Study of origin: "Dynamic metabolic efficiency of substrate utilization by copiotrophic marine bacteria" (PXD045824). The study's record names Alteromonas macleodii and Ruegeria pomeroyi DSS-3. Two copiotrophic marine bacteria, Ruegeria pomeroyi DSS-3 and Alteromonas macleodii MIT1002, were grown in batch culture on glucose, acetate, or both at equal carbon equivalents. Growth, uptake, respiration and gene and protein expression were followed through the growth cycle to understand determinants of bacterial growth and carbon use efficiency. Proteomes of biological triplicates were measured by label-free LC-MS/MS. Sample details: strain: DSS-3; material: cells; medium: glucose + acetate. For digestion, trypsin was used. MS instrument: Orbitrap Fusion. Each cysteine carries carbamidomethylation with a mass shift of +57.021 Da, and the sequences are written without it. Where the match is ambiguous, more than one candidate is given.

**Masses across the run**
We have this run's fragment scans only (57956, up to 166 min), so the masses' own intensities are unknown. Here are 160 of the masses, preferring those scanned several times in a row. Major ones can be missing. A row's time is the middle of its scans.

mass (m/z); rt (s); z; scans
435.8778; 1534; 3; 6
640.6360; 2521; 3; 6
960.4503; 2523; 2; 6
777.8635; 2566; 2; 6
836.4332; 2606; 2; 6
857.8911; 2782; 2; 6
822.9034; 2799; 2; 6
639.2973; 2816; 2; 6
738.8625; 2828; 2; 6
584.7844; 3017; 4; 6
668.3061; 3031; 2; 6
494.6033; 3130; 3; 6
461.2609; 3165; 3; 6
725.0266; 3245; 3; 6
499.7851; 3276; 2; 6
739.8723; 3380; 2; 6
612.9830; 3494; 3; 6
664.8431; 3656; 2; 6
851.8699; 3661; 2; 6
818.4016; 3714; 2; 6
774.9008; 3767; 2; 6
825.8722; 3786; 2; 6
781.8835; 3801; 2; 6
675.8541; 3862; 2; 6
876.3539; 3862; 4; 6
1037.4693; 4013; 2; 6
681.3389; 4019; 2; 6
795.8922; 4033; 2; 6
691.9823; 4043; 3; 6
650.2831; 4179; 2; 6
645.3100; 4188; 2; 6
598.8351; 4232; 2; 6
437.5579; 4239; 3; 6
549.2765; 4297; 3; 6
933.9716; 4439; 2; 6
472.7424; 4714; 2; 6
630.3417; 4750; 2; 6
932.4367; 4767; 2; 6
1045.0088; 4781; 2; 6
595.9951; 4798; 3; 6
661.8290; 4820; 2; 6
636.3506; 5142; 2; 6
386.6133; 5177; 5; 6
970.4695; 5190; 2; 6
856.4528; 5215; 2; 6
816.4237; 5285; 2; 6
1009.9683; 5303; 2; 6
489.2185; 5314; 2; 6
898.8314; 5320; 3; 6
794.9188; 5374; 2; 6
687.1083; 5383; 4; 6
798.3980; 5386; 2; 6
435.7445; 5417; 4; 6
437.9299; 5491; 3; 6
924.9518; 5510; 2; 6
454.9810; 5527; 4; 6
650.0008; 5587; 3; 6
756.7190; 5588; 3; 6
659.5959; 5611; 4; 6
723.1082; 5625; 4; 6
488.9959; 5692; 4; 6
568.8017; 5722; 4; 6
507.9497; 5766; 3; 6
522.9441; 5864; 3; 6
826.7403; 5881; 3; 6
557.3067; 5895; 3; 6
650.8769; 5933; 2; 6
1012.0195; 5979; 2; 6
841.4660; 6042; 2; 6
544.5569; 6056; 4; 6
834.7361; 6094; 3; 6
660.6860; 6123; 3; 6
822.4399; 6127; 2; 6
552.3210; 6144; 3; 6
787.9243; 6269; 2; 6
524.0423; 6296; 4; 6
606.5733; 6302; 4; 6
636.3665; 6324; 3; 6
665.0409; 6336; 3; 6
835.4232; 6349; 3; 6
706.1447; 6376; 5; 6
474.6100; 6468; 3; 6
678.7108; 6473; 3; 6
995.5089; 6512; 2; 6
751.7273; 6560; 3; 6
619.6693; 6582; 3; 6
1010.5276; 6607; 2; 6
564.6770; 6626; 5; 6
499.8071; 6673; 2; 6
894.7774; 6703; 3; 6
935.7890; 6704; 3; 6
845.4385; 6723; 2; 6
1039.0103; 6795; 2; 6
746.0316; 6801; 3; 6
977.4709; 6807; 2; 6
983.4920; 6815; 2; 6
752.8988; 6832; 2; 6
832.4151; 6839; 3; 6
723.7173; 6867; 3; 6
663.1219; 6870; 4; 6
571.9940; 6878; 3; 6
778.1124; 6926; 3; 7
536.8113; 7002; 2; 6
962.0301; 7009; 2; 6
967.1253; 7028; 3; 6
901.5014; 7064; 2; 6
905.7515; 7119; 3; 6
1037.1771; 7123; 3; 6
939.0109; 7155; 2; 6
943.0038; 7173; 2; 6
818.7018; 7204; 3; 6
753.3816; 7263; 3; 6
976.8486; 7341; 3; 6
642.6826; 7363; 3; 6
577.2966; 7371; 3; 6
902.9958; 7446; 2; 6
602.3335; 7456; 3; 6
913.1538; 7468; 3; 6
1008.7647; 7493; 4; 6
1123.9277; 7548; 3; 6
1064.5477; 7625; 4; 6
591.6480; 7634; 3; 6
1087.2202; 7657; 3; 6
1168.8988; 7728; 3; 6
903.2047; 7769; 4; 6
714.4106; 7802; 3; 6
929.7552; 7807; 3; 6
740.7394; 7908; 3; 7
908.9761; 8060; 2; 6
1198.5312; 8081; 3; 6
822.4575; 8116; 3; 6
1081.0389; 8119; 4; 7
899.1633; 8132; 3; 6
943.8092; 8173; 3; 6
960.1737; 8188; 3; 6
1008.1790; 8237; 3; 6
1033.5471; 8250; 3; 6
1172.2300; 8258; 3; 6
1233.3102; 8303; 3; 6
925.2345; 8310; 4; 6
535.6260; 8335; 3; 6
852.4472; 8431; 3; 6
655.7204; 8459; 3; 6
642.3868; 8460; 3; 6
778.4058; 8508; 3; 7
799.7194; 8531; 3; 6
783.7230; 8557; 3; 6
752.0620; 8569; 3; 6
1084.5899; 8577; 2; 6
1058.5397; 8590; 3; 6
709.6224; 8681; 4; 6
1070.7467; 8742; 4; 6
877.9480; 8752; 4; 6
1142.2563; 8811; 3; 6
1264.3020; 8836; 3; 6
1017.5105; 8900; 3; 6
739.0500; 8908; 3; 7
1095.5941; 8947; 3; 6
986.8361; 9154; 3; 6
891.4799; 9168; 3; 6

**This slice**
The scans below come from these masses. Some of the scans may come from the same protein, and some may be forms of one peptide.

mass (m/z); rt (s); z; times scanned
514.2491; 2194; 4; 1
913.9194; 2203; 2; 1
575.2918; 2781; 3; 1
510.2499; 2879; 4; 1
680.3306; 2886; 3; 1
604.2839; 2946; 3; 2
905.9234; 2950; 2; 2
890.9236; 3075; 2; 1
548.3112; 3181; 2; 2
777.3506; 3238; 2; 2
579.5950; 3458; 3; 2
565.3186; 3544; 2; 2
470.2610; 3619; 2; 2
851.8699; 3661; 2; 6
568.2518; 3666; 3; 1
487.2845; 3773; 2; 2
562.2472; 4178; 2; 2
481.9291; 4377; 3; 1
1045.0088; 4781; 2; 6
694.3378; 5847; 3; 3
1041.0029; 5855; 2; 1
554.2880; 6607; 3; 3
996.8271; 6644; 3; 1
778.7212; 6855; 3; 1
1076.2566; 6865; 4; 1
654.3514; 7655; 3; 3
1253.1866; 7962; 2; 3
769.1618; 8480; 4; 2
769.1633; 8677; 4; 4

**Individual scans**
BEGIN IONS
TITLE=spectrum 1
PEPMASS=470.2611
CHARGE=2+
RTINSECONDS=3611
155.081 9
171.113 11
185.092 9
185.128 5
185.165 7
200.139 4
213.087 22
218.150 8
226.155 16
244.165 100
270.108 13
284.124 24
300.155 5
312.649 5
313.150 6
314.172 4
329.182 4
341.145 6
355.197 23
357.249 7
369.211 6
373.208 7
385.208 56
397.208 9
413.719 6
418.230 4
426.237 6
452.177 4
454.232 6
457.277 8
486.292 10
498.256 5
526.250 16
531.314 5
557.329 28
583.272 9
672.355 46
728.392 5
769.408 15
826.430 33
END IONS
Top hit: LGPDALEPK [0.99]
Protein: Energy-dependent translational throttle protein EttA (ettA, Q5LW96)
Assigned peaks:
m/z 155.081: internal GP
m/z 171.113: b2
m/z 185.092: internal PD-CO
m/z 185.128: internal AL
m/z 213.087: internal PD
m/z 226.155: y2-H2O
m/z 244.165: y2
m/z 270.108: internal GPD
m/z 284.124: internal PDA
m/z 300.155: internal DAL
m/z 314.172: internal ALE
m/z 341.145: internal GPDA
m/z 355.197: y3-H2O
m/z 373.208: y3
m/z 385.208: y7++
m/z 397.208: internal PDAL
m/z 413.719: y8++
m/z 426.237: a5
m/z 454.232: b5
m/z 486.292: y4
m/z 526.250: internal PDALE
m/z 557.329: y5
m/z 672.355: y6
m/z 769.408: y7
m/z 826.430: y8

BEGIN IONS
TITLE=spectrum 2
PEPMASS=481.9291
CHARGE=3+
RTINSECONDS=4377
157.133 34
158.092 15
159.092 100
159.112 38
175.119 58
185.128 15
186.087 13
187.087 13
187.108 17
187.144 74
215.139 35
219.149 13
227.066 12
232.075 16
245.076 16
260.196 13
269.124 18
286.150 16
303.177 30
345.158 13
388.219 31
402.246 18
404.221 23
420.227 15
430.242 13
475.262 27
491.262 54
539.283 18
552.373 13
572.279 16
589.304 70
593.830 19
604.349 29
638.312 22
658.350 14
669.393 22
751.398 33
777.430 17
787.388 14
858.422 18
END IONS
Top hit: KELANLWNATQR [0.99]
Protein: SsrA-binding protein (smpB, Q5LLW5)
Assigned peaks:
m/z 157.133: internal LA-CO
m/z 158.092: y1-NH3
m/z 159.092: Imm-W
m/z 175.119: y1
m/z 185.128: internal LA
m/z 186.087: internal AN
m/z 286.150: y2-NH3
m/z 303.177: y2
m/z 404.221: y3
m/z 475.262: y4
m/z 539.283: b5-NH3
m/z 572.279: y5-NH3
m/z 589.304: y5
m/z 669.393: b6

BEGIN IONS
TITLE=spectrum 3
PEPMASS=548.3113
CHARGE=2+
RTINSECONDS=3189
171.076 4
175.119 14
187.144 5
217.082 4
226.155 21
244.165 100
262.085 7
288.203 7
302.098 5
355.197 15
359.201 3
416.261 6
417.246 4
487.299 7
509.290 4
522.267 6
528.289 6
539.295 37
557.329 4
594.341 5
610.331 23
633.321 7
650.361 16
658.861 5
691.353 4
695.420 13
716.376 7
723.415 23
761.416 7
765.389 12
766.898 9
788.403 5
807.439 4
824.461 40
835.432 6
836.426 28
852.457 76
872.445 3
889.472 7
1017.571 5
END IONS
Compared with scan 1, the neutral mass is about 156.10 Da heavier. Recurring here: scan 1's y2 and y5. Moved by the same mass: that scan's b5 to 610.331 (b6 here).
Top hit: RLGPDALEPK [0.90]
Protein: Energy-dependent translational throttle protein EttA (ettA, Q5LW96)
Assigned peaks:
m/z 226.155: y2-H2O
m/z 244.165: y2
m/z 355.197: y3-H2O
m/z 522.267: b5-NH3
m/z 539.295: b5
m/z 557.329: y5
m/z 610.331: b6
m/z 695.420: a7
m/z 723.415: b7
m/z 824.461: a8
m/z 835.432: b8-NH3
m/z 852.457: b8
Likely also present: TCADYAGALR, charge 2, m/z 549.26; its peaks: y1 175.119, b2 262.085, y2 288.203, y4 416.261, y5 487.299, y6 650.361, y7 765.389, y8 836.426

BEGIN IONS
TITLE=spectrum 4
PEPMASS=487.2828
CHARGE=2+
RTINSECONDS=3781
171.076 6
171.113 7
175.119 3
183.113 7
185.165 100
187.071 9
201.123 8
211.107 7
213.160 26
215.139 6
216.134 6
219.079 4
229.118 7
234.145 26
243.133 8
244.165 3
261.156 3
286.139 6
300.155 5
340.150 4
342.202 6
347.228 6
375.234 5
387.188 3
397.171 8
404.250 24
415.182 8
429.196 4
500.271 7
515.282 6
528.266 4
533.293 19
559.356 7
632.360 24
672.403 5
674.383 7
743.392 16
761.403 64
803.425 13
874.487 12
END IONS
Top hit: VIEVEGLSK [0.99]
Protein: Energy-dependent translational throttle protein EttA (ettA, Q5LW96)
Assigned peaks:
m/z 183.113: internal LS-H2O
m/z 185.165: a2
m/z 187.071: internal EG
m/z 201.123: internal LS
m/z 211.107: internal EV-H2O
m/z 213.160: b2
m/z 215.139: internal IE-CO
m/z 216.134: y2-H2O
m/z 229.118: internal EV
m/z 234.145: y2
m/z 243.133: internal IE
m/z 286.139: internal VEG
m/z 342.202: b3
m/z 347.228: y3
m/z 387.188: internal EGLS
m/z 404.250: y4
m/z 515.282: y5-H2O
m/z 533.293: y5
m/z 632.360: y6
m/z 743.392: y7-H2O
m/z 761.403: y7
m/z 874.487: y8
Likely also present: AVEDAILSR, charge 2, m/z 487.27; its peaks: b2 171.113, y1 175.119, b3 300.155, y3 375.234, b4 415.182, y5 559.356, y6 674.383, y7 803.425

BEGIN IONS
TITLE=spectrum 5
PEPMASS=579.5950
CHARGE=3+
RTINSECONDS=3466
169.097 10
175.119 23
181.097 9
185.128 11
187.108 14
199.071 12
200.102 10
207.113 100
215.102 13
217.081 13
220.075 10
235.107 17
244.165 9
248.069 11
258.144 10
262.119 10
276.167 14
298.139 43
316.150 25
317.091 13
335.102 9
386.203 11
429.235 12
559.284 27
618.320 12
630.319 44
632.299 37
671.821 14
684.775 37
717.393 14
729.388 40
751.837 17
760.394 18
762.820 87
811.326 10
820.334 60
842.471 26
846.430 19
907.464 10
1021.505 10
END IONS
Top hit: AYCSSFNFKGGDQQK [0.90]
Protein: Energy-dependent translational throttle protein EttA (ettA, Q5LW96)
Assigned peaks:
m/z 207.113: a2
m/z 235.107: b2
m/z 258.144: y2-NH3
m/z 317.091: internal CSS-H2O
m/z 335.102: internal CSS
m/z 386.203: y3-NH3
m/z 632.299: y6
m/z 671.821: y12++
m/z 751.837: y13++
m/z 760.394: y7
m/z 907.464: y8
m/z 1021.505: y9

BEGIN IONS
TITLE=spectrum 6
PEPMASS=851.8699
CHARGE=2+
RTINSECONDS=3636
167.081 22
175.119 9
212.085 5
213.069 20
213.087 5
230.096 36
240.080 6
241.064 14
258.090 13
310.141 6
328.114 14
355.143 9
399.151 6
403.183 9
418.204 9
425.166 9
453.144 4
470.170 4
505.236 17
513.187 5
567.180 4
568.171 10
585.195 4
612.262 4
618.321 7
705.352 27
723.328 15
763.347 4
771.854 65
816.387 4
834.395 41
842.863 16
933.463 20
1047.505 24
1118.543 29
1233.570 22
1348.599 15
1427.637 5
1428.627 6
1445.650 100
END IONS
Top hit: CPPDDANVESLSGGER [0.99]
Protein: Energy-dependent translational throttle protein EttA (ettA, Q5LW96)
Assigned peaks:
m/z 175.119: y1
m/z 213.087: internal PD
m/z 230.096: a2
m/z 240.080: b2-H2O
m/z 258.090: b2
m/z 310.141: internal PPD
m/z 328.114: internal PDD
m/z 355.143: b3
m/z 399.151: internal PDDA
m/z 418.204: y4
m/z 425.166: internal PPDD
m/z 470.170: b4
m/z 505.236: y5
m/z 567.180: b5-H2O
m/z 585.195: b5
m/z 612.262: internal PDDANV
m/z 618.321: y6
m/z 705.352: y7
m/z 723.328: y14++
m/z 763.347: y15-NH3++
m/z 771.854: y15++
m/z 816.387: y8-H2O
m/z 834.395: y8
m/z 842.863: parent-H2O++
m/z 933.463: y9
m/z 1047.505: y10
m/z 1118.543: y11
m/z 1233.570: y12
m/z 1348.599: y13
m/z 1427.637: y14-H2O
m/z 1428.627: y14-NH3
m/z 1445.650: y14

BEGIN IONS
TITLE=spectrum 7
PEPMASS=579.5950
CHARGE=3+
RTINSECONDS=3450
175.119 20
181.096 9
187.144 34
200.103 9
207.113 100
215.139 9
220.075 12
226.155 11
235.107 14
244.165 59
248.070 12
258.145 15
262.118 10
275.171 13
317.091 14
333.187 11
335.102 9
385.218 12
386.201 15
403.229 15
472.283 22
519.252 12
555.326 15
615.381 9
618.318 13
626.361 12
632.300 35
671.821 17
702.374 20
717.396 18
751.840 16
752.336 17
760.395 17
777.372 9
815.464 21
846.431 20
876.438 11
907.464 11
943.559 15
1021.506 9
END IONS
Same precursor as scan 5 and at about the same time. The peaks in common include scan 5's b2, y6, y7, y8, y9, y12++ and y13++.
Top hit: AYCSSFNFKGGDQQK [0.99]
Protein: Energy-dependent translational throttle protein EttA (ettA, Q5LW96)
Assigned peaks:
m/z 207.113: a2
m/z 235.107: b2
m/z 258.145: y2-NH3
m/z 275.171: y2
m/z 317.091: internal CSS-H2O
m/z 335.102: internal CSS
m/z 385.218: y3-H2O
m/z 386.201: y3-NH3
m/z 403.229: y3
m/z 632.300: y6
m/z 671.821: y12++
m/z 751.840: y13++
m/z 752.336: y13++ isotope
m/z 760.395: y7
m/z 907.464: y8
m/z 1021.506: y9

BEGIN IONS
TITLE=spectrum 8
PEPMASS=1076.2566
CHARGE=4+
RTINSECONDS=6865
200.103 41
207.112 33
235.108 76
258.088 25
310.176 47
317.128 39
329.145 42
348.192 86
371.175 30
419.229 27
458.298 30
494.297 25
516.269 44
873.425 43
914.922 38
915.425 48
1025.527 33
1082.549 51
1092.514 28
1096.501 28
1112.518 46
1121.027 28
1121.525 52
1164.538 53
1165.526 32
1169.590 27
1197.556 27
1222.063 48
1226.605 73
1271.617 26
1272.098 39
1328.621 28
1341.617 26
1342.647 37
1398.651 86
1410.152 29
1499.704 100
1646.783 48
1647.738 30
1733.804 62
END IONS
Top hit: unknown
Some peaks fit a peptide that may have been co-isolated: AYLASFTGDGSGPFSAEALYK, charge 2, m/z 1076.51; its peaks: b2 235.108, y2 310.176, b3 348.192, b4 419.229, y4 494.297, y9 1025.527, y10 1082.549, y11 1169.590, y12 1226.605, y14 1398.651, y15 1499.704, y17 1733.804

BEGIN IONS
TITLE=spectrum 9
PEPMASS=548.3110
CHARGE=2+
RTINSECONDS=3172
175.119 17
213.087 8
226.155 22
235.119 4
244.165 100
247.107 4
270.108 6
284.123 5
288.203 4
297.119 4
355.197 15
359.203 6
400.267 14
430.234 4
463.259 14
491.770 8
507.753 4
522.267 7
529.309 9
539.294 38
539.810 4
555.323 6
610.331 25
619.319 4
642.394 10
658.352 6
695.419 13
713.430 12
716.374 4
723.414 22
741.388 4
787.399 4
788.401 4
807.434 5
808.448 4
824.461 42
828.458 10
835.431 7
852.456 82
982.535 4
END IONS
Same precursor as scan 3 and at about the same time. The peaks in common include scan 3's b5, b6, b7, b8 and y2.
Top hit: RLGPDALEPK [0.50]; or LGPDALEPKR [0.30]
Protein: Energy-dependent translational throttle protein EttA (ettA, Q5LW96), if the peptide is right
Assigned peaks for the leading candidate:
m/z 213.087: internal PD
m/z 226.155: y2-H2O
m/z 244.165: y2
m/z 270.108: internal GPD
m/z 284.123: internal PDA
m/z 355.197: y3-H2O
m/z 522.267: b5-NH3
m/z 539.294: b5
m/z 610.331: b6
m/z 695.419: a7
m/z 723.414: b7
m/z 824.461: a8
m/z 835.431: b8-NH3
m/z 852.456: b8

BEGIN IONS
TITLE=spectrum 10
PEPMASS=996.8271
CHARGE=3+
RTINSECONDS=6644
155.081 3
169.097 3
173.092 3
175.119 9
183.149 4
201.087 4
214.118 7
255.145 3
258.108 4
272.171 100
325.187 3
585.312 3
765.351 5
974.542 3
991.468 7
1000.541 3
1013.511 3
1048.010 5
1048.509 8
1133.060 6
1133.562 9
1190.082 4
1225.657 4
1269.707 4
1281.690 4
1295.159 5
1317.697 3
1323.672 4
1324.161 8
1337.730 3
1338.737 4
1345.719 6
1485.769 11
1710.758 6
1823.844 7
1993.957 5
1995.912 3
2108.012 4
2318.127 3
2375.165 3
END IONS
Top hit: AAAEGPLNGILGYEERPLVSADYTNDPR [0.90]
Protein: Glyceraldehyde-3-phosphate dehydrogenase (gap-4, Q5LLP4)
Assigned peaks:
m/z 155.081: internal GP
m/z 173.092: internal AE-CO
m/z 175.119: y1
m/z 201.087: internal AE
m/z 214.118: b3
m/z 255.145: y2-NH3
m/z 258.108: internal AEG
m/z 272.171: y2
m/z 325.187: internal PLN
m/z 765.351: y6
m/z 991.468: y17++
m/z 1048.010: y18++
m/z 1048.509: y18++ isotope
m/z 1133.060: y20++
m/z 1133.562: y20++ isotope
m/z 1190.082: y21++
m/z 1295.159: y23++
m/z 1323.672: y24++

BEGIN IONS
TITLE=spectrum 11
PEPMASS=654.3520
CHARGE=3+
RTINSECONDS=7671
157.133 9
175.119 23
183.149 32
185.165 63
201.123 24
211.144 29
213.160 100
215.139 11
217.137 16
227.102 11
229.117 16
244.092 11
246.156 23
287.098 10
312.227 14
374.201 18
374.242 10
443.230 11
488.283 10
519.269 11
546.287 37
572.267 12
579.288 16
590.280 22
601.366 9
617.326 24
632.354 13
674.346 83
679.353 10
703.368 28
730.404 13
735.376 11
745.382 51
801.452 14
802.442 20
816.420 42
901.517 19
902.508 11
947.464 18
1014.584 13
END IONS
Top hit: IVVPLYSELMAAGAGDNIK [0.99]
Protein: Branched-chain amino acid ABC transporter, periplasmic substrate-binding protein (SPO1021, Q5LUN2)
Assigned peaks:
m/z 183.149: internal PL-CO
m/z 185.165: a2
m/z 211.144: internal PL
m/z 213.160: b2
m/z 244.092: internal AGD
m/z 287.098: internal GDN
m/z 312.227: b3
m/z 374.242: y3
m/z 546.287: y5
m/z 590.280: internal PLYSE
m/z 617.326: y6
m/z 674.346: y7
m/z 703.368: internal PLYSEL
m/z 745.382: y8
m/z 816.420: y9
m/z 947.464: y10
m/z 1014.584: b9

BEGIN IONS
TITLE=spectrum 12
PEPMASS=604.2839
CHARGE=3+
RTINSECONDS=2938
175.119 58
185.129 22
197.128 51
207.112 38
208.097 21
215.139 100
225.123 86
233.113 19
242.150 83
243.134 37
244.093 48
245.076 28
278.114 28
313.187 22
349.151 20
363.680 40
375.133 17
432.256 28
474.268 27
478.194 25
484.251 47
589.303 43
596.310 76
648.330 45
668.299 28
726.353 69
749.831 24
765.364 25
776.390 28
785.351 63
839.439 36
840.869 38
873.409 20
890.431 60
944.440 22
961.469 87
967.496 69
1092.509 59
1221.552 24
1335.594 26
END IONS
Top hit: IQAYNEMANQSEREK [0.99]
Protein: Energy-dependent translational throttle protein EttA (ettA, Q5LW96)
Assigned peaks:
m/z 225.123: b2-NH3
m/z 242.150: b2
m/z 244.093: internal NE
m/z 278.114: internal YN
m/z 313.187: b3
m/z 349.151: internal AYN
m/z 375.133: internal NEM
m/z 432.256: y3
m/z 478.194: internal AYNE
m/z 648.330: y5
m/z 668.299: y11++
m/z 749.831: y12++
m/z 776.390: y6
m/z 785.351: y13++
m/z 840.869: y14-NH3++
m/z 873.409: y7-NH3
m/z 890.431: y7
m/z 944.440: y8-NH3
m/z 961.469: y8
m/z 1092.509: y9
m/z 1221.552: y10
m/z 1335.594: y11

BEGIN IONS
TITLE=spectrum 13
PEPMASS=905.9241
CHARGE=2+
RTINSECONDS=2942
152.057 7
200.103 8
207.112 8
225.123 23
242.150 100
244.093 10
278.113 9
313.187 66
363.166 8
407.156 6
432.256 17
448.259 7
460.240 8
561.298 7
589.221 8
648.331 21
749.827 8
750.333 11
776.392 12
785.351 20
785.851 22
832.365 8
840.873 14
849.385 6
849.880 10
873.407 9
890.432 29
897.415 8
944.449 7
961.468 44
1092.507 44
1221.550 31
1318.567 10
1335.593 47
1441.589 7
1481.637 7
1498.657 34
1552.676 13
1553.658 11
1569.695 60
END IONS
The same neutral mass as scan 12, in a different charge state and at about the same time. Shared peaks include that scan's y6, y7, y8, y9, y10, y11, y12++ and y13++.
Top hit: IQAYNEMANQSEREK [0.99]
Protein: Energy-dependent translational throttle protein EttA (ettA, Q5LW96)
Assigned peaks:
m/z 200.103: internal QA
m/z 225.123: b2-NH3
m/z 242.150: b2
m/z 244.093: internal NE
m/z 278.113: internal YN
m/z 313.187: b3
m/z 363.166: internal QAY
m/z 407.156: internal YNE
m/z 432.256: y3
m/z 561.298: y4
m/z 648.331: y5
m/z 749.827: y12++
m/z 750.333: y12++ isotope
m/z 776.392: y6
m/z 785.351: y13++
m/z 785.851: y13++ isotope
m/z 832.365: b7-H2O
m/z 840.873: y14-NH3++
m/z 849.385: y14++
m/z 849.880: y14++ isotope
m/z 873.407: y7-NH3
m/z 890.432: y7
m/z 897.415: parent-NH3++
m/z 944.449: y8-NH3
m/z 961.468: y8
m/z 1092.507: y9
m/z 1221.550: y10
m/z 1318.567: y11-NH3
m/z 1335.593: y11
m/z 1481.637: y12-NH3
m/z 1498.657: y12
m/z 1552.676: y13-NH3
m/z 1569.695: y13

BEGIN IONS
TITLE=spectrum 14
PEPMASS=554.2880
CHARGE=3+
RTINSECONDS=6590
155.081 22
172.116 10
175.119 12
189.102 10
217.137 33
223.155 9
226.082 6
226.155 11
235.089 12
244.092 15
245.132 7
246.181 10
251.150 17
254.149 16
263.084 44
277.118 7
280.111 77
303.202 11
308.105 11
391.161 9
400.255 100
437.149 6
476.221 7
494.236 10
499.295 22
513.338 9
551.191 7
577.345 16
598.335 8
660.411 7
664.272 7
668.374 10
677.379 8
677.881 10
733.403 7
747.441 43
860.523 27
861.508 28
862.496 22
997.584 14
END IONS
Top hit: CFENIHLSFLPGVK [0.99]
Protein: Energy-dependent translational throttle protein EttA (ettA, Q5LW96)
Assigned peaks:
m/z 155.081: internal PG
m/z 223.155: internal IH-CO
m/z 226.082: internal EN-H2O
m/z 244.092: internal EN
m/z 246.181: y2
m/z 251.150: internal IH
m/z 254.149: internal PGV
m/z 277.118: internal FE
m/z 280.111: a2
m/z 303.202: y3
m/z 308.105: b2
m/z 391.161: internal FEN
m/z 400.255: y4
m/z 437.149: b3
m/z 494.236: internal ENIH
m/z 499.295: y9++
m/z 513.338: y5
m/z 551.191: b4
m/z 660.411: y6
m/z 664.272: b5
m/z 668.374: y12-H2O++
m/z 677.379: y12++
m/z 677.881: y12++ isotope
m/z 747.441: y7
m/z 860.523: y8
m/z 997.584: y9

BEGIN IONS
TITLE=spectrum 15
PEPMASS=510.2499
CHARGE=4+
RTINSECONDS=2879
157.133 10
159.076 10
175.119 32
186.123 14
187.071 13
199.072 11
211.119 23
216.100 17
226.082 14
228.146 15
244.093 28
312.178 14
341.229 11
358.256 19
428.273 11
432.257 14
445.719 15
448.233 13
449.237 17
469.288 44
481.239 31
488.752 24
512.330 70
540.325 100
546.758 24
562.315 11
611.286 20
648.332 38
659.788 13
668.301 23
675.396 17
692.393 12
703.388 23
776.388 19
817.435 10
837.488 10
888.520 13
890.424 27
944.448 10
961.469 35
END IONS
Relative to scan 13, the neutral mass is about 227.14 Da heavier. Shared peaks include that scan's y3, y5, y6, y7 and y8. Shifted by that mass: that scan's b2 to 469.288 (b4 here), b3 to 540.325 (b5 here).
Top hit: ARIQAYNEMANQSEREK [0.99]
Protein: Energy-dependent translational throttle protein EttA (ettA, Q5LW96)
Assigned peaks:
m/z 211.119: b2-NH3
m/z 226.082: internal NE-H2O
m/z 228.146: b2
m/z 244.093: internal NE
m/z 341.229: b3
m/z 432.257: y3
m/z 445.719: y7++
m/z 469.288: b4
m/z 481.239: y8++
m/z 512.330: a5
m/z 540.325: b5
m/z 546.758: y9++
m/z 648.332: y5
m/z 659.788: y11-NH3++
m/z 668.301: y11++
m/z 675.396: a6
m/z 703.388: b6
m/z 776.388: y6
m/z 817.435: b7
m/z 890.424: y7
m/z 944.448: y8-NH3
m/z 961.469: y8

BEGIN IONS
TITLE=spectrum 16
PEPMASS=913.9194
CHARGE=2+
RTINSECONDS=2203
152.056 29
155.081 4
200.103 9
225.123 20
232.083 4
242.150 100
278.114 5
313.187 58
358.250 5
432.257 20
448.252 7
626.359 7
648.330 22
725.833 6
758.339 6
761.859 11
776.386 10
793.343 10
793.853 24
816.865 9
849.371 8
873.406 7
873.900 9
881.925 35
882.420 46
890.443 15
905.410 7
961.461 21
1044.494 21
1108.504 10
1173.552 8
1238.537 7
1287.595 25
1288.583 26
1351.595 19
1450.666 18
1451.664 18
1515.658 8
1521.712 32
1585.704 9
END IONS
Relative to scan 13, the neutral mass is about 15.99 Da heavier. Shared peaks include that scan's b2, b3, y3, y5, y6, y7 and y8. Shifted by that mass, divided by the ion's charge: that scan's y9 to 1108.504, y11 to 1351.595, y13 to 1585.704, y13++ to 793.343.
Top hit: IQAYNEM(ox)ANQSEREK [0.99]
Protein: Energy-dependent translational throttle protein EttA (ettA, Q5LW96)
Assigned peaks:
m/z 200.103: internal QA
m/z 225.123: b2-NH3
m/z 242.150: b2
m/z 278.114: internal YN
m/z 313.187: b3
m/z 432.257: y3
m/z 648.330: y5
m/z 776.386: y6
m/z 793.343: y13++
m/z 873.406: y7-NH3
m/z 881.925: parent-CH4SO++
m/z 882.420: parent-CH4SO++ isotope
m/z 890.443: y7
m/z 905.410: parent-NH3++
m/z 961.461: y8
m/z 1108.504: y9
m/z 1173.552: y10-CH4SO
m/z 1287.595: y11-CH4SO
m/z 1351.595: y11
m/z 1585.704: y13

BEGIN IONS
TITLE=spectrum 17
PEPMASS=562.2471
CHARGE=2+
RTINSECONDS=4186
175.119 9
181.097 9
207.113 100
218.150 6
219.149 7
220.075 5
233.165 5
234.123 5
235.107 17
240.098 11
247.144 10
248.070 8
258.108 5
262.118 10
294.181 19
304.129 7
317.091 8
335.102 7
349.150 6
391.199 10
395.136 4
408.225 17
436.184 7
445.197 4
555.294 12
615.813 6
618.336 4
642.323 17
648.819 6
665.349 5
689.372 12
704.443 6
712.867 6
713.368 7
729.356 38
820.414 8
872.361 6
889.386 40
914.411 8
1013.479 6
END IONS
Against scan 5, this peptide measures about 613.28 Da lighter. The peaks in common include that scan's b2. Moved by the same mass, divided by the ion's charge: that scan's y8 to 294.181 (y2 here), y9 to 408.225 (y3 here), y13++ to 445.197 (y7++ here).
Top hit: AYCSSFNFK [0.99]
Protein: Energy-dependent translational throttle protein EttA (ettA, Q5LW96)
Assigned peaks:
m/z 207.113: a2
m/z 220.075: internal CS-CO
m/z 234.123: internal FN-CO
m/z 235.107: b2
m/z 248.070: internal CS
m/z 262.118: internal FN
m/z 294.181: y2
m/z 317.091: internal CSS-H2O
m/z 335.102: internal CSS
m/z 349.150: internal SFN
m/z 391.199: y3-NH3
m/z 395.136: b3
m/z 408.225: y3
m/z 436.184: internal SSFN
m/z 445.197: y7++
m/z 555.294: y4
m/z 642.323: y5
m/z 729.356: y6
m/z 872.361: y7-NH3
m/z 889.386: y7

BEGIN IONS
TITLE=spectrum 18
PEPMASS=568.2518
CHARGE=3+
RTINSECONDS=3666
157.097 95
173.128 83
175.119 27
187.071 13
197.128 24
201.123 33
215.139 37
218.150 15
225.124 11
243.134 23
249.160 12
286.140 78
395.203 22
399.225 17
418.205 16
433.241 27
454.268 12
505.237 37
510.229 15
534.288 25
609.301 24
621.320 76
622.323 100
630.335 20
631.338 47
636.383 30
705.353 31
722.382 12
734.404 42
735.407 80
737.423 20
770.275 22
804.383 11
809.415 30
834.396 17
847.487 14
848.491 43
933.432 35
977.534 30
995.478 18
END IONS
Same neutral mass as scan 6, at another charge and at about the same time. Recurring here: scan 6's y1, y4, y5, y7 and y8.
Top hit: CPPDDANVESLSGGER [0.90]
Protein: Energy-dependent translational throttle protein EttA (ettA, Q5LW96)
Assigned peaks:
m/z 175.119: y1
m/z 418.205: y4
m/z 505.237: y5
m/z 705.353: y7
m/z 770.275: b7
m/z 834.396: y8
Likely also present: GVELLSTGGTAK, charge 2, m/z 566.81; its peaks: b2 157.097, y2 218.150, b3 286.140, b4 399.225, y5 433.241, y6 534.288, y7 621.320, y8 734.404, y9 847.487

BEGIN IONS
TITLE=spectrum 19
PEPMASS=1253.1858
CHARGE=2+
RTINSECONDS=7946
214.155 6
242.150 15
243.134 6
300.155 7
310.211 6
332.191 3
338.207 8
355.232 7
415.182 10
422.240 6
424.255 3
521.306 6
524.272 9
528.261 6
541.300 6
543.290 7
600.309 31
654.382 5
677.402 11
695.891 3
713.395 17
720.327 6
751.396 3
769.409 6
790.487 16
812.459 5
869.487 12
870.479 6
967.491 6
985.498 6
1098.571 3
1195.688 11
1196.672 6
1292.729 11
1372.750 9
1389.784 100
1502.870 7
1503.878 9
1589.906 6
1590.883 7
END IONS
Top hit: QLIEGLDFSLPPGGIVGVIGPNGAGK [0.99]
Protein: Energy-dependent translational throttle protein EttA (ettA, Q5LW96)
Assigned peaks:
m/z 214.155: a2
m/z 242.150: b2
m/z 243.134: internal IE
m/z 300.155: internal IEG
m/z 332.191: y4
m/z 338.207: b3-NH3
m/z 355.232: b3
m/z 415.182: internal EGLD
m/z 422.240: internal PPGGI
m/z 424.255: internal PGGIV
m/z 521.306: internal PPGGIV
m/z 524.272: b5-NH3
m/z 541.300: b5
m/z 543.290: y6
m/z 600.309: y7
m/z 654.382: b6
m/z 713.395: y8
m/z 751.396: b7-H2O
m/z 769.409: b7
m/z 812.459: y9
m/z 869.487: y10
m/z 985.498: b9-H2O
m/z 1098.571: b10-H2O
m/z 1195.688: y14
m/z 1292.729: y15
m/z 1372.750: y16-NH3
m/z 1389.784: y16
m/z 1502.870: y17
m/z 1503.878: y17 isotope
m/z 1589.906: y18

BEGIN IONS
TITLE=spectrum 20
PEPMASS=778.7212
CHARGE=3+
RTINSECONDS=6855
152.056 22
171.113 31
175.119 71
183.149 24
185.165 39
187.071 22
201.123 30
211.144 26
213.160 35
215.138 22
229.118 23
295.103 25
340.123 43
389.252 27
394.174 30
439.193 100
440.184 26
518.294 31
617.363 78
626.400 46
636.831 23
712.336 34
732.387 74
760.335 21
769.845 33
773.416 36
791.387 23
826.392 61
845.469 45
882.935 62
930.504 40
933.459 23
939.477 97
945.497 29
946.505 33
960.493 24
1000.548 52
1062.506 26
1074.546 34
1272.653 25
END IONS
Top hit: EGGNVLLLDEPTNDLDVETLR + a sodium ion in place of a proton (+21.982 Da) (site open) [0.55]; or EGGNVILLDEPTNDLDVETLR + a sodium ion in place of a proton (+21.982 Da) (site open) [0.30]
Protein: Energy-dependent translational throttle protein EttA (ettA, Q5LW96)
Assigned peaks for the leading candidate:
m/z 175.119: y1
m/z 185.165: internal VL-CO
m/z 187.071: b2
m/z 201.123: internal LD-CO
m/z 213.160: internal VL
m/z 215.138: internal TL
m/z 229.118: internal LD
m/z 340.123: b4-H2O
m/z 389.252: y3
m/z 439.193: b5-H2O
m/z 440.184: b5-NH3
m/z 518.294: y4
m/z 617.363: y5
m/z 636.831: y11++
m/z 712.336: y12++
m/z 732.387: y6
m/z 769.845: y13++
m/z 826.392: y14++
m/z 845.469: y7
m/z 882.935: y15++
m/z 939.477: y16++
m/z 960.493: y8
m/z 1062.506: b10
m/z 1074.546: y9
m/z 1272.653: y11

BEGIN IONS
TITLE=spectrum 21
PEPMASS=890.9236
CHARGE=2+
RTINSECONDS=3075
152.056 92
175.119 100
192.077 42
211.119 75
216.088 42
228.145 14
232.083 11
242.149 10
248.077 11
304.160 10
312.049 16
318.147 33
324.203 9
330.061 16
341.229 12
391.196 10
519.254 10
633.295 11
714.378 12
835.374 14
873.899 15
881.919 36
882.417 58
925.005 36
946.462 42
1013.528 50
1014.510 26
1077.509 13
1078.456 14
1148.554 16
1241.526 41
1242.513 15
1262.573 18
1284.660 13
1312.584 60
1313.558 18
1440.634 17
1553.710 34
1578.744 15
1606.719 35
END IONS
Relative to scan 15, this peptide measures about 257.14 Da lighter. Shared peaks include that scan's b2 and b3. Shifted by that mass: scan 15's y3 to 175.119 (y1 here), y5 to 391.196 (y3 here), y6 to 519.254 (y4 here), y7 to 633.295 (y5 here).
Top hit: ARIQAYNEMANQSER [0.99]
Protein: Energy-dependent translational throttle protein EttA (ettA, Q5LW96)
Assigned peaks:
m/z 175.119: y1
m/z 211.119: b2-NH3
m/z 228.145: b2
m/z 242.149: internal IQ
m/z 304.160: y2
m/z 324.203: b3-NH3
m/z 341.229: b3
m/z 391.196: y3
m/z 519.254: y4
m/z 633.295: y5
m/z 835.374: y7
m/z 881.919: parent-H2O++
m/z 882.417: parent-NH3++
m/z 946.462: b8
m/z 1077.509: b9
m/z 1078.456: y9
m/z 1148.554: b10
m/z 1241.526: y10
m/z 1262.573: b11
m/z 1312.584: y11
m/z 1440.634: y12
m/z 1553.710: y13
m/z 1606.719: b14

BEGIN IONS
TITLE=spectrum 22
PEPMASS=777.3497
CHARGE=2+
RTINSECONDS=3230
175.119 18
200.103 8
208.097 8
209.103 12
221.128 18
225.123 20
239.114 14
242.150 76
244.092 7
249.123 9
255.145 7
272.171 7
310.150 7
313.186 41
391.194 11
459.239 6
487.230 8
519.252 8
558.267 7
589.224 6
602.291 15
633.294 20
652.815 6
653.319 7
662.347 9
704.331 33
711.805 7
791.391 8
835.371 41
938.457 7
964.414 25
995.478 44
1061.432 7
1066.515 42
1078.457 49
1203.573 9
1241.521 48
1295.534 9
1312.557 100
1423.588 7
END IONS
Relative to scan 21, the neutral mass is about 227.15 Da lighter. Recurring here: that scan's y1, y3, y4, y5, y7, y9, y10 and y11.
Top hit: IQAYNEMANQSER [0.90]
Protein: Energy-dependent translational throttle protein EttA (ettA, Q5LW96)
Assigned peaks:
m/z 175.119: y1
m/z 200.103: internal QA
m/z 225.123: b2-NH3
m/z 242.150: b2
m/z 244.092: internal NE
m/z 313.186: b3
m/z 391.194: y3
m/z 519.252: y4
m/z 633.294: y5
m/z 704.331: y6
m/z 711.805: y12-H2O++
m/z 835.371: y7
m/z 964.414: y8
m/z 1061.432: y9-NH3
m/z 1078.457: y9
m/z 1241.521: y10
m/z 1295.534: y11-NH3
m/z 1312.557: y11
m/z 1423.588: y12-NH3
Likely also present: TFTHAGFETTSTPR, charge 2, m/z 776.87; its peaks: b2 249.123, y2 272.171, b4 487.230, b5 558.267, y6 662.347, y7 791.391, y8 938.457, y9 995.478, y10 1066.515, y11 1203.573

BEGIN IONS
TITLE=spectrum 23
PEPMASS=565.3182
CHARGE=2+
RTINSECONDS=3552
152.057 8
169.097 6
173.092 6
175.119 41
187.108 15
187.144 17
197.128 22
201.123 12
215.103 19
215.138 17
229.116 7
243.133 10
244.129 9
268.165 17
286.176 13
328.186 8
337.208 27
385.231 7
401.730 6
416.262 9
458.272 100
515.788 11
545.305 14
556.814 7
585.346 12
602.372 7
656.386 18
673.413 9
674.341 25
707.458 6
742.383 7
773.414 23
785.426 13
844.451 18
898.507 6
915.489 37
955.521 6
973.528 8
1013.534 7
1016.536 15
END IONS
Top hit: ITAAVEEAVAR [0.90]
Protein: DUF1638 domain-containing protein (SPO2162, Q5LRG6)
Assigned peaks:
m/z 173.092: internal TA
m/z 175.119: y1
m/z 187.144: a2
m/z 197.128: b2-H2O
m/z 201.123: internal VE-CO
m/z 215.138: b2
m/z 229.116: internal VE
m/z 244.129: internal TAA
m/z 268.165: b3-H2O
m/z 286.176: b3
m/z 416.262: y4
m/z 545.305: y5
m/z 674.341: y6
m/z 773.414: y7
m/z 844.451: y8
m/z 915.489: y9
m/z 1016.536: y10

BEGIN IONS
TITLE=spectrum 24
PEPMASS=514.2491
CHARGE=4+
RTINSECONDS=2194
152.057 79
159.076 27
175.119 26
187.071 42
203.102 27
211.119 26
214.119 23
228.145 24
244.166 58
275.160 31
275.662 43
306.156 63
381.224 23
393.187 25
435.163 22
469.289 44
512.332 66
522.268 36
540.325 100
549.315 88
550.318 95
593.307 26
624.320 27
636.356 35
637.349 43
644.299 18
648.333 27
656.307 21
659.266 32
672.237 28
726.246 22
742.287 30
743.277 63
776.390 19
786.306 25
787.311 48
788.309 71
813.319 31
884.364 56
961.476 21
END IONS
Relative to scan 15, this peptide measures about 16.00 Da heavier. Shared peaks include that scan's b2, b4, b5, y5, y6 and y8.
Top hit: ARIQAYNEM(ox)ANQSEREK [0.90]
Protein: Energy-dependent translational throttle protein EttA (ettA, Q5LW96)
Assigned peaks:
m/z 211.119: b2-NH3
m/z 228.145: b2
m/z 469.289: b4
m/z 512.332: a5
m/z 540.325: b5
m/z 648.333: y5
m/z 776.390: y6
m/z 961.476: y8

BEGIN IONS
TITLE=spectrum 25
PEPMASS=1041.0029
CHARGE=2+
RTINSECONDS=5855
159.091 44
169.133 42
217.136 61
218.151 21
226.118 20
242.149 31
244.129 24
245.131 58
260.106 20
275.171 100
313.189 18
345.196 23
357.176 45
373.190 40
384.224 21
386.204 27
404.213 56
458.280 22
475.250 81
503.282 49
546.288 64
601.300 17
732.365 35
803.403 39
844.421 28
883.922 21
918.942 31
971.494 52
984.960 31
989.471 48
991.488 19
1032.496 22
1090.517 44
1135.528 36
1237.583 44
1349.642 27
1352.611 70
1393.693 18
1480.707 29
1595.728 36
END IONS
Top hit: IMAGLDKDFTGEAWAAEGAK [0.99]
Protein: Energy-dependent translational throttle protein EttA (ettA, Q5LW96)
Assigned peaks:
m/z 159.091: Imm-W
m/z 217.136: a2
m/z 218.151: y2
m/z 242.149: internal AGL
m/z 244.129: internal DK
m/z 245.131: b2
m/z 260.106: internal MAG
m/z 275.171: y3
m/z 345.196: a4
m/z 357.176: internal AGLD
m/z 373.190: b4
m/z 386.204: y4-H2O
m/z 404.213: y4
m/z 475.250: y5
m/z 546.288: y6
m/z 601.300: b6
m/z 732.365: y7
m/z 803.403: y8
m/z 844.421: b8
m/z 918.942: y18++
m/z 989.471: y10
m/z 991.488: b9
m/z 1032.496: parent-NH3++
m/z 1090.517: y11
m/z 1237.583: y12
m/z 1349.642: b13
m/z 1352.611: y13
m/z 1480.707: y14
m/z 1595.728: y15

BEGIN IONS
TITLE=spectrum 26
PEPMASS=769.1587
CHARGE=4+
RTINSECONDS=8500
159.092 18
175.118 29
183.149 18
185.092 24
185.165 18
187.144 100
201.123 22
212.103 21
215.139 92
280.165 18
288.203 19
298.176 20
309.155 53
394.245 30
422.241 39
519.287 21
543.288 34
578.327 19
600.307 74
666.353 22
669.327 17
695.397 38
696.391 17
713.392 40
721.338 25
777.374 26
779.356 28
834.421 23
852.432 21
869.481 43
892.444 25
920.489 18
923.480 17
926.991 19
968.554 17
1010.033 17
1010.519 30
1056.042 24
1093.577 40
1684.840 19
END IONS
Compared with scan 19, the neutral mass is about 568.25 Da heavier. Shared peaks include scan 19's y6, y7, y8 and y10. Shifted by that mass: that scan's b3 to 923.480 (b8 here).
Top hit: HMGDKQLIEGLDFSLPPGGIVGVIGPNGAGK [0.90]
Protein: Energy-dependent translational throttle protein EttA (ettA, Q5LW96)
Assigned peaks:
m/z 212.103: internal PGG
m/z 280.165: internal SLP-H2O
m/z 298.176: internal SLP
m/z 309.155: internal PPGG
m/z 422.241: internal PPGGI
m/z 543.288: y6
m/z 600.307: y7
m/z 669.327: b12++
m/z 695.397: y16++
m/z 713.392: y8
m/z 777.374: b14-H2O++
m/z 834.421: b15-NH3++
m/z 869.481: y10
m/z 923.480: b8
m/z 968.554: y11
m/z 1684.840: b15

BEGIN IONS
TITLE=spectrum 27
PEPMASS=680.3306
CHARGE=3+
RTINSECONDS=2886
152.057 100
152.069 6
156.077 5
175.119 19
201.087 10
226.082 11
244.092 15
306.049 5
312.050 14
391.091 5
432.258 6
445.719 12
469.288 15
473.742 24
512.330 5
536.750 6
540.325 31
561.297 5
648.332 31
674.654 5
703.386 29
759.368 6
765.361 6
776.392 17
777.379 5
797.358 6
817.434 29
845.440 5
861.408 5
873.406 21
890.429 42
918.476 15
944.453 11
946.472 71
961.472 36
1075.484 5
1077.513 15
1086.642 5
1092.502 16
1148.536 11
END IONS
Top hit: ARIQAYNEMANQSEREK selected as M+1 [0.99]
Protein: Energy-dependent translational throttle protein EttA (ettA, Q5LW96)
Assigned peaks:
m/z 226.082: internal NE-H2O
m/z 244.092: internal NE
m/z 432.258: y3
m/z 445.719: y7++
m/z 469.288: b4
m/z 473.742: b8++
m/z 512.330: a5
m/z 540.325: b5
m/z 561.297: y4
m/z 648.332: y5
m/z 703.386: b6
m/z 759.368: y6-NH3
m/z 776.392: y6
m/z 817.434: b7
m/z 873.406: y7-NH3
m/z 890.429: y7
m/z 918.476: a8
m/z 944.453: y8-NH3
m/z 946.472: b8
m/z 961.472: y8
m/z 1075.484: y9-NH3
m/z 1077.513: b9
m/z 1092.502: y9
m/z 1148.536: b10

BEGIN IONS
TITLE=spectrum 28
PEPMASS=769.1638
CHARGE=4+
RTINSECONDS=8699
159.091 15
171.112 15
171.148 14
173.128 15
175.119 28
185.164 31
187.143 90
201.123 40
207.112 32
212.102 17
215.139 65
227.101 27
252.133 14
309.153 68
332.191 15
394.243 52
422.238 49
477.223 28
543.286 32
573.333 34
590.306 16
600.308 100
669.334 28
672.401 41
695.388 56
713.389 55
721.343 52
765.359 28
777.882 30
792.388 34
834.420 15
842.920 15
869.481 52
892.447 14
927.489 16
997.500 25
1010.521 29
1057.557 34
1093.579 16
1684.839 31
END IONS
Same precursor as scan 26, but 3 min later. Recurring here: scan 26's b12++, b15, y6, y7, y8, y10 and y16++.
Top hit: HMGDKQLIEGLDFSLPPGGIVGVIGPNGAGK [0.60]
Protein: Energy-dependent translational throttle protein EttA (ettA, Q5LW96), if the peptide is right
Assigned peaks:
m/z 212.102: internal PGG
m/z 252.133: internal PPG
m/z 309.153: internal PPGG
m/z 332.191: y4
m/z 422.238: internal PPGGI
m/z 543.286: y6
m/z 600.308: y7
m/z 669.334: b12++
m/z 695.388: y16++
m/z 713.389: y8
m/z 792.388: b7-H2O
m/z 842.920: b15++
m/z 869.481: y10
m/z 1684.839: b15

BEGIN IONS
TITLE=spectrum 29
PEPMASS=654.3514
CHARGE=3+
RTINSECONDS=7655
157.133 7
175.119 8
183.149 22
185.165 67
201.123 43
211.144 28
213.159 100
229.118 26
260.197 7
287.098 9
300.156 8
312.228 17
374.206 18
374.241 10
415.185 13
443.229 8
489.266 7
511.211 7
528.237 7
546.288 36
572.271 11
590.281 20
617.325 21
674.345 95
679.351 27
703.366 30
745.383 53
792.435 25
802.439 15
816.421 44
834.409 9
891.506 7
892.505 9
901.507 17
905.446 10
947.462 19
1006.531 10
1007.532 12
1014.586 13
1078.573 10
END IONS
The same precursor as scan 11 and at about the same time. Recurring here: that scan's b9, y3, y5, y6, y7, y8, y9 and y10.
Top hit: IVVPLYSELMAAGAGDNIK [0.99]
Protein: Branched-chain amino acid ABC transporter, periplasmic substrate-binding protein (SPO1021, Q5LUN2)
Assigned peaks:
m/z 183.149: internal PL-CO
m/z 185.165: a2
m/z 211.144: internal PL
m/z 213.159: b2
m/z 260.197: y2
m/z 287.098: internal GDN
m/z 312.228: b3
m/z 374.206: internal PLY
m/z 374.241: y3
m/z 489.266: y4
m/z 546.288: y5
m/z 590.281: internal PLYSE
m/z 617.325: y6
m/z 674.345: y7
m/z 703.366: internal PLYSEL
m/z 745.383: y8
m/z 816.421: y9
m/z 901.507: b8
m/z 947.462: y10
m/z 1014.586: b9

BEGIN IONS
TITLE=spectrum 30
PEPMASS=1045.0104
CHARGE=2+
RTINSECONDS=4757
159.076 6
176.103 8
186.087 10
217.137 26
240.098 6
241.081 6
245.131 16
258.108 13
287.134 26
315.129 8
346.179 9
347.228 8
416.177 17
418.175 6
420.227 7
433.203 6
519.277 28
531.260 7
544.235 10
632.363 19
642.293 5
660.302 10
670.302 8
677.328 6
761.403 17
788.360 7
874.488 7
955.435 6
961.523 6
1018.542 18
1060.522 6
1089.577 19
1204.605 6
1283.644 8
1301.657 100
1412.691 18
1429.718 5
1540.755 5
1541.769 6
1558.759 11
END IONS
Top hit: MITGQEQPDAGSIEIGDTVK [0.99]
Protein: Energy-dependent translational throttle protein EttA (ettA, Q5LW96)
Assigned peaks:
m/z 159.076: internal TG
m/z 186.087: internal GQ
m/z 217.137: a2
m/z 240.098: internal QE-H2O
m/z 245.131: b2
m/z 258.108: internal QE
m/z 287.134: internal TGQ
m/z 315.129: internal GQE
m/z 346.179: b3
m/z 347.228: y3
m/z 416.177: internal TGQE
m/z 519.277: y5
m/z 531.260: b5
m/z 632.363: y6
m/z 642.293: b6-H2O
m/z 660.302: b6
m/z 761.403: y7
m/z 788.360: b7
m/z 874.488: y8
m/z 961.523: y9
m/z 1018.542: y10
m/z 1089.577: y11
m/z 1204.605: y12
m/z 1283.644: y13-H2O
m/z 1301.657: y13
m/z 1412.691: y14-NH3
m/z 1429.718: y14
m/z 1540.755: y15-H2O
m/z 1541.769: y15-H2O isotope
m/z 1558.759: y15

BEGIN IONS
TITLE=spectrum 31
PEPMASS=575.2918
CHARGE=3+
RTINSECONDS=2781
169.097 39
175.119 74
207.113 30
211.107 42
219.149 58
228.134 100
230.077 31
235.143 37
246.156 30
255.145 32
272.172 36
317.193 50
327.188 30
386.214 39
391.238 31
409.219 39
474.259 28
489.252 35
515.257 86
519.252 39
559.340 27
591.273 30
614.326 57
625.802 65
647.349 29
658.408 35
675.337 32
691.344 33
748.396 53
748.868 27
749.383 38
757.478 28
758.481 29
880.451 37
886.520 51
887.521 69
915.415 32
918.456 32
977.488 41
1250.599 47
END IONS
Top hit: VQFVTGDTQTKSDAAR [0.99]
Protein: Branched-chain amino acid ABC transporter, periplasmic substrate-binding protein (SPO1021, Q5LUN2)
Assigned peaks:
m/z 175.119: y1
m/z 211.107: b2-NH3
m/z 228.134: b2
m/z 246.156: y2
m/z 317.193: y3
m/z 489.252: y9++
m/z 519.252: y5
m/z 614.326: b6-H2O
m/z 625.802: y12++
m/z 647.349: y6
m/z 675.337: y13++
m/z 748.396: y7
m/z 748.868: y14++
m/z 1250.599: y12

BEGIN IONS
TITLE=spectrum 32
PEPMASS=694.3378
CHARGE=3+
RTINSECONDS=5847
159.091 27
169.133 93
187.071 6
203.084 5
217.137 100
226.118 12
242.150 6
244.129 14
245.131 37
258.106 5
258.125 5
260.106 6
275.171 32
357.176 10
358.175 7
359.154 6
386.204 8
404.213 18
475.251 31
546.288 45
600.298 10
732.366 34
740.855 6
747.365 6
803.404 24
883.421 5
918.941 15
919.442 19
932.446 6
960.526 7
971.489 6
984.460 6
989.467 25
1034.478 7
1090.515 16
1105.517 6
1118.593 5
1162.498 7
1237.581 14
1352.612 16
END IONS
The same neutral mass as scan 25, in a different charge state and at about the same time. Shared peaks include that scan's y6, y7, y8, y10, y11, y12, y13 and y18++.
Top hit: IMAGLDKDFTGEAWAAEGAK [0.99]
Protein: Energy-dependent translational throttle protein EttA (ettA, Q5LW96)
Assigned peaks:
m/z 159.091: Imm-W
m/z 187.071: internal GE
m/z 203.084: internal MA
m/z 217.137: a2
m/z 242.150: internal AGL
m/z 244.129: internal DK
m/z 245.131: b2
m/z 258.106: internal GEA
m/z 258.125: internal AW
m/z 260.106: internal MAG
m/z 275.171: y3
m/z 357.176: internal AGLD
m/z 358.175: y7-NH3++
m/z 359.154: internal DKD
m/z 386.204: y4-H2O
m/z 404.213: y4
m/z 475.251: y5
m/z 546.288: y6
m/z 732.366: y7
m/z 740.855: y14++
m/z 803.404: y8
m/z 883.421: y17++
m/z 918.941: y18++
m/z 919.442: y18++ isotope
m/z 932.446: y9
m/z 984.460: y19++
m/z 989.467: y10
m/z 1090.515: y11
m/z 1237.581: y12
m/z 1352.612: y13

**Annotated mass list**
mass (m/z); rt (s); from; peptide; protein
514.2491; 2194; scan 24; ARIQAYNEM(ox)ANQSEREK; ettA
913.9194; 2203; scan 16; IQAYNEM(ox)ANQSEREK; ettA
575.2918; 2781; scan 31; VQFVTGDTQTKSDAAR; Branched-chain amino acid ABC transporter, periplasmic substrate-binding protein (Q5LUN2)
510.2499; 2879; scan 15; ARIQAYNEMANQSEREK; ettA
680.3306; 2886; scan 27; ARIQAYNEMANQSEREK selected as M+1; ettA
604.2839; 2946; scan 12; IQAYNEMANQSEREK; ettA
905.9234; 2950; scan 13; IQAYNEMANQSEREK; ettA
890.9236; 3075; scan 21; ARIQAYNEMANQSER; ettA
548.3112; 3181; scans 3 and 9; RLGPDALEPK; ettA
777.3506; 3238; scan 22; IQAYNEMANQSER; ettA
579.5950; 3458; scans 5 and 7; AYCSSFNFKGGDQQK; ettA
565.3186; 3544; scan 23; ITAAVEEAVAR; DUF1638 domain-containing protein (Q5LRG6)
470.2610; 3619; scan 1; LGPDALEPK; ettA
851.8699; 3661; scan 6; CPPDDANVESLSGGER; ettA
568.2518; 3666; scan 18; CPPDDANVESLSGGER; ettA
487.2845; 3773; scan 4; VIEVEGLSK; ettA
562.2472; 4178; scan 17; AYCSSFNFK; ettA
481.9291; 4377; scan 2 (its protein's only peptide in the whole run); KELANLWNATQR; smpB (rests on one peptide)
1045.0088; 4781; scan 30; MITGQEQPDAGSIEIGDTVK; ettA
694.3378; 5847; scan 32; IMAGLDKDFTGEAWAAEGAK; ettA
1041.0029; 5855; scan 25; IMAGLDKDFTGEAWAAEGAK; ettA
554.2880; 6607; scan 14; CFENIHLSFLPGVK; ettA
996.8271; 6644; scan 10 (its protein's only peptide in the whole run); AAAEGPLNGILGYEERPLVSADYTNDPR; gap-4 (rests on one peptide)
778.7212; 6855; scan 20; EGGNVLLLDEPTNDLDVETLR + a sodium ion in place of a proton (+21.982 Da) (site open) (I or L uncertain); ettA
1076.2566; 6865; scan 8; not assigned; -
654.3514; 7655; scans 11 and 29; IVVPLYSELMAAGAGDNIK; Branched-chain amino acid ABC transporter, periplasmic substrate-binding protein (Q5LUN2)
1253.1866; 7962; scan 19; QLIEGLDFSLPPGGIVGVIGPNGAGK; ettA
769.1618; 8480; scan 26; HMGDKQLIEGLDFSLPPGGIVGVIGPNGAGK; ettA
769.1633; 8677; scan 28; HMGDKQLIEGLDFSLPPGGIVGVIGPNGAGK (uncertain); ettA, if the peptide is right

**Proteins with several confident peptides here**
- Scans 1, 3, 4, 5, 6, 7, 12, 13, 14, 15, 16, 17, 18, 19, 20, 21, 22, 24, 25, 26, 27, 30 and 32: 16 peptides of Energy-dependent translational throttle protein EttA (ettA, Q5LW96). These scans cover residues 23-36, 53-72, 149-164, 285-301, 319-358, 364-383, 422-436, 457-477 and 533-542 of its 551 residues. Scans 9 and 28 may belong here too.
- Scans 11, 29 and 31: 2 peptides of Branched-chain amino acid ABC transporter, periplasmic substrate-binding protein (SPO1021, Q5LUN2). These scans cover residues 102-117 and 291-309 of its 450 residues.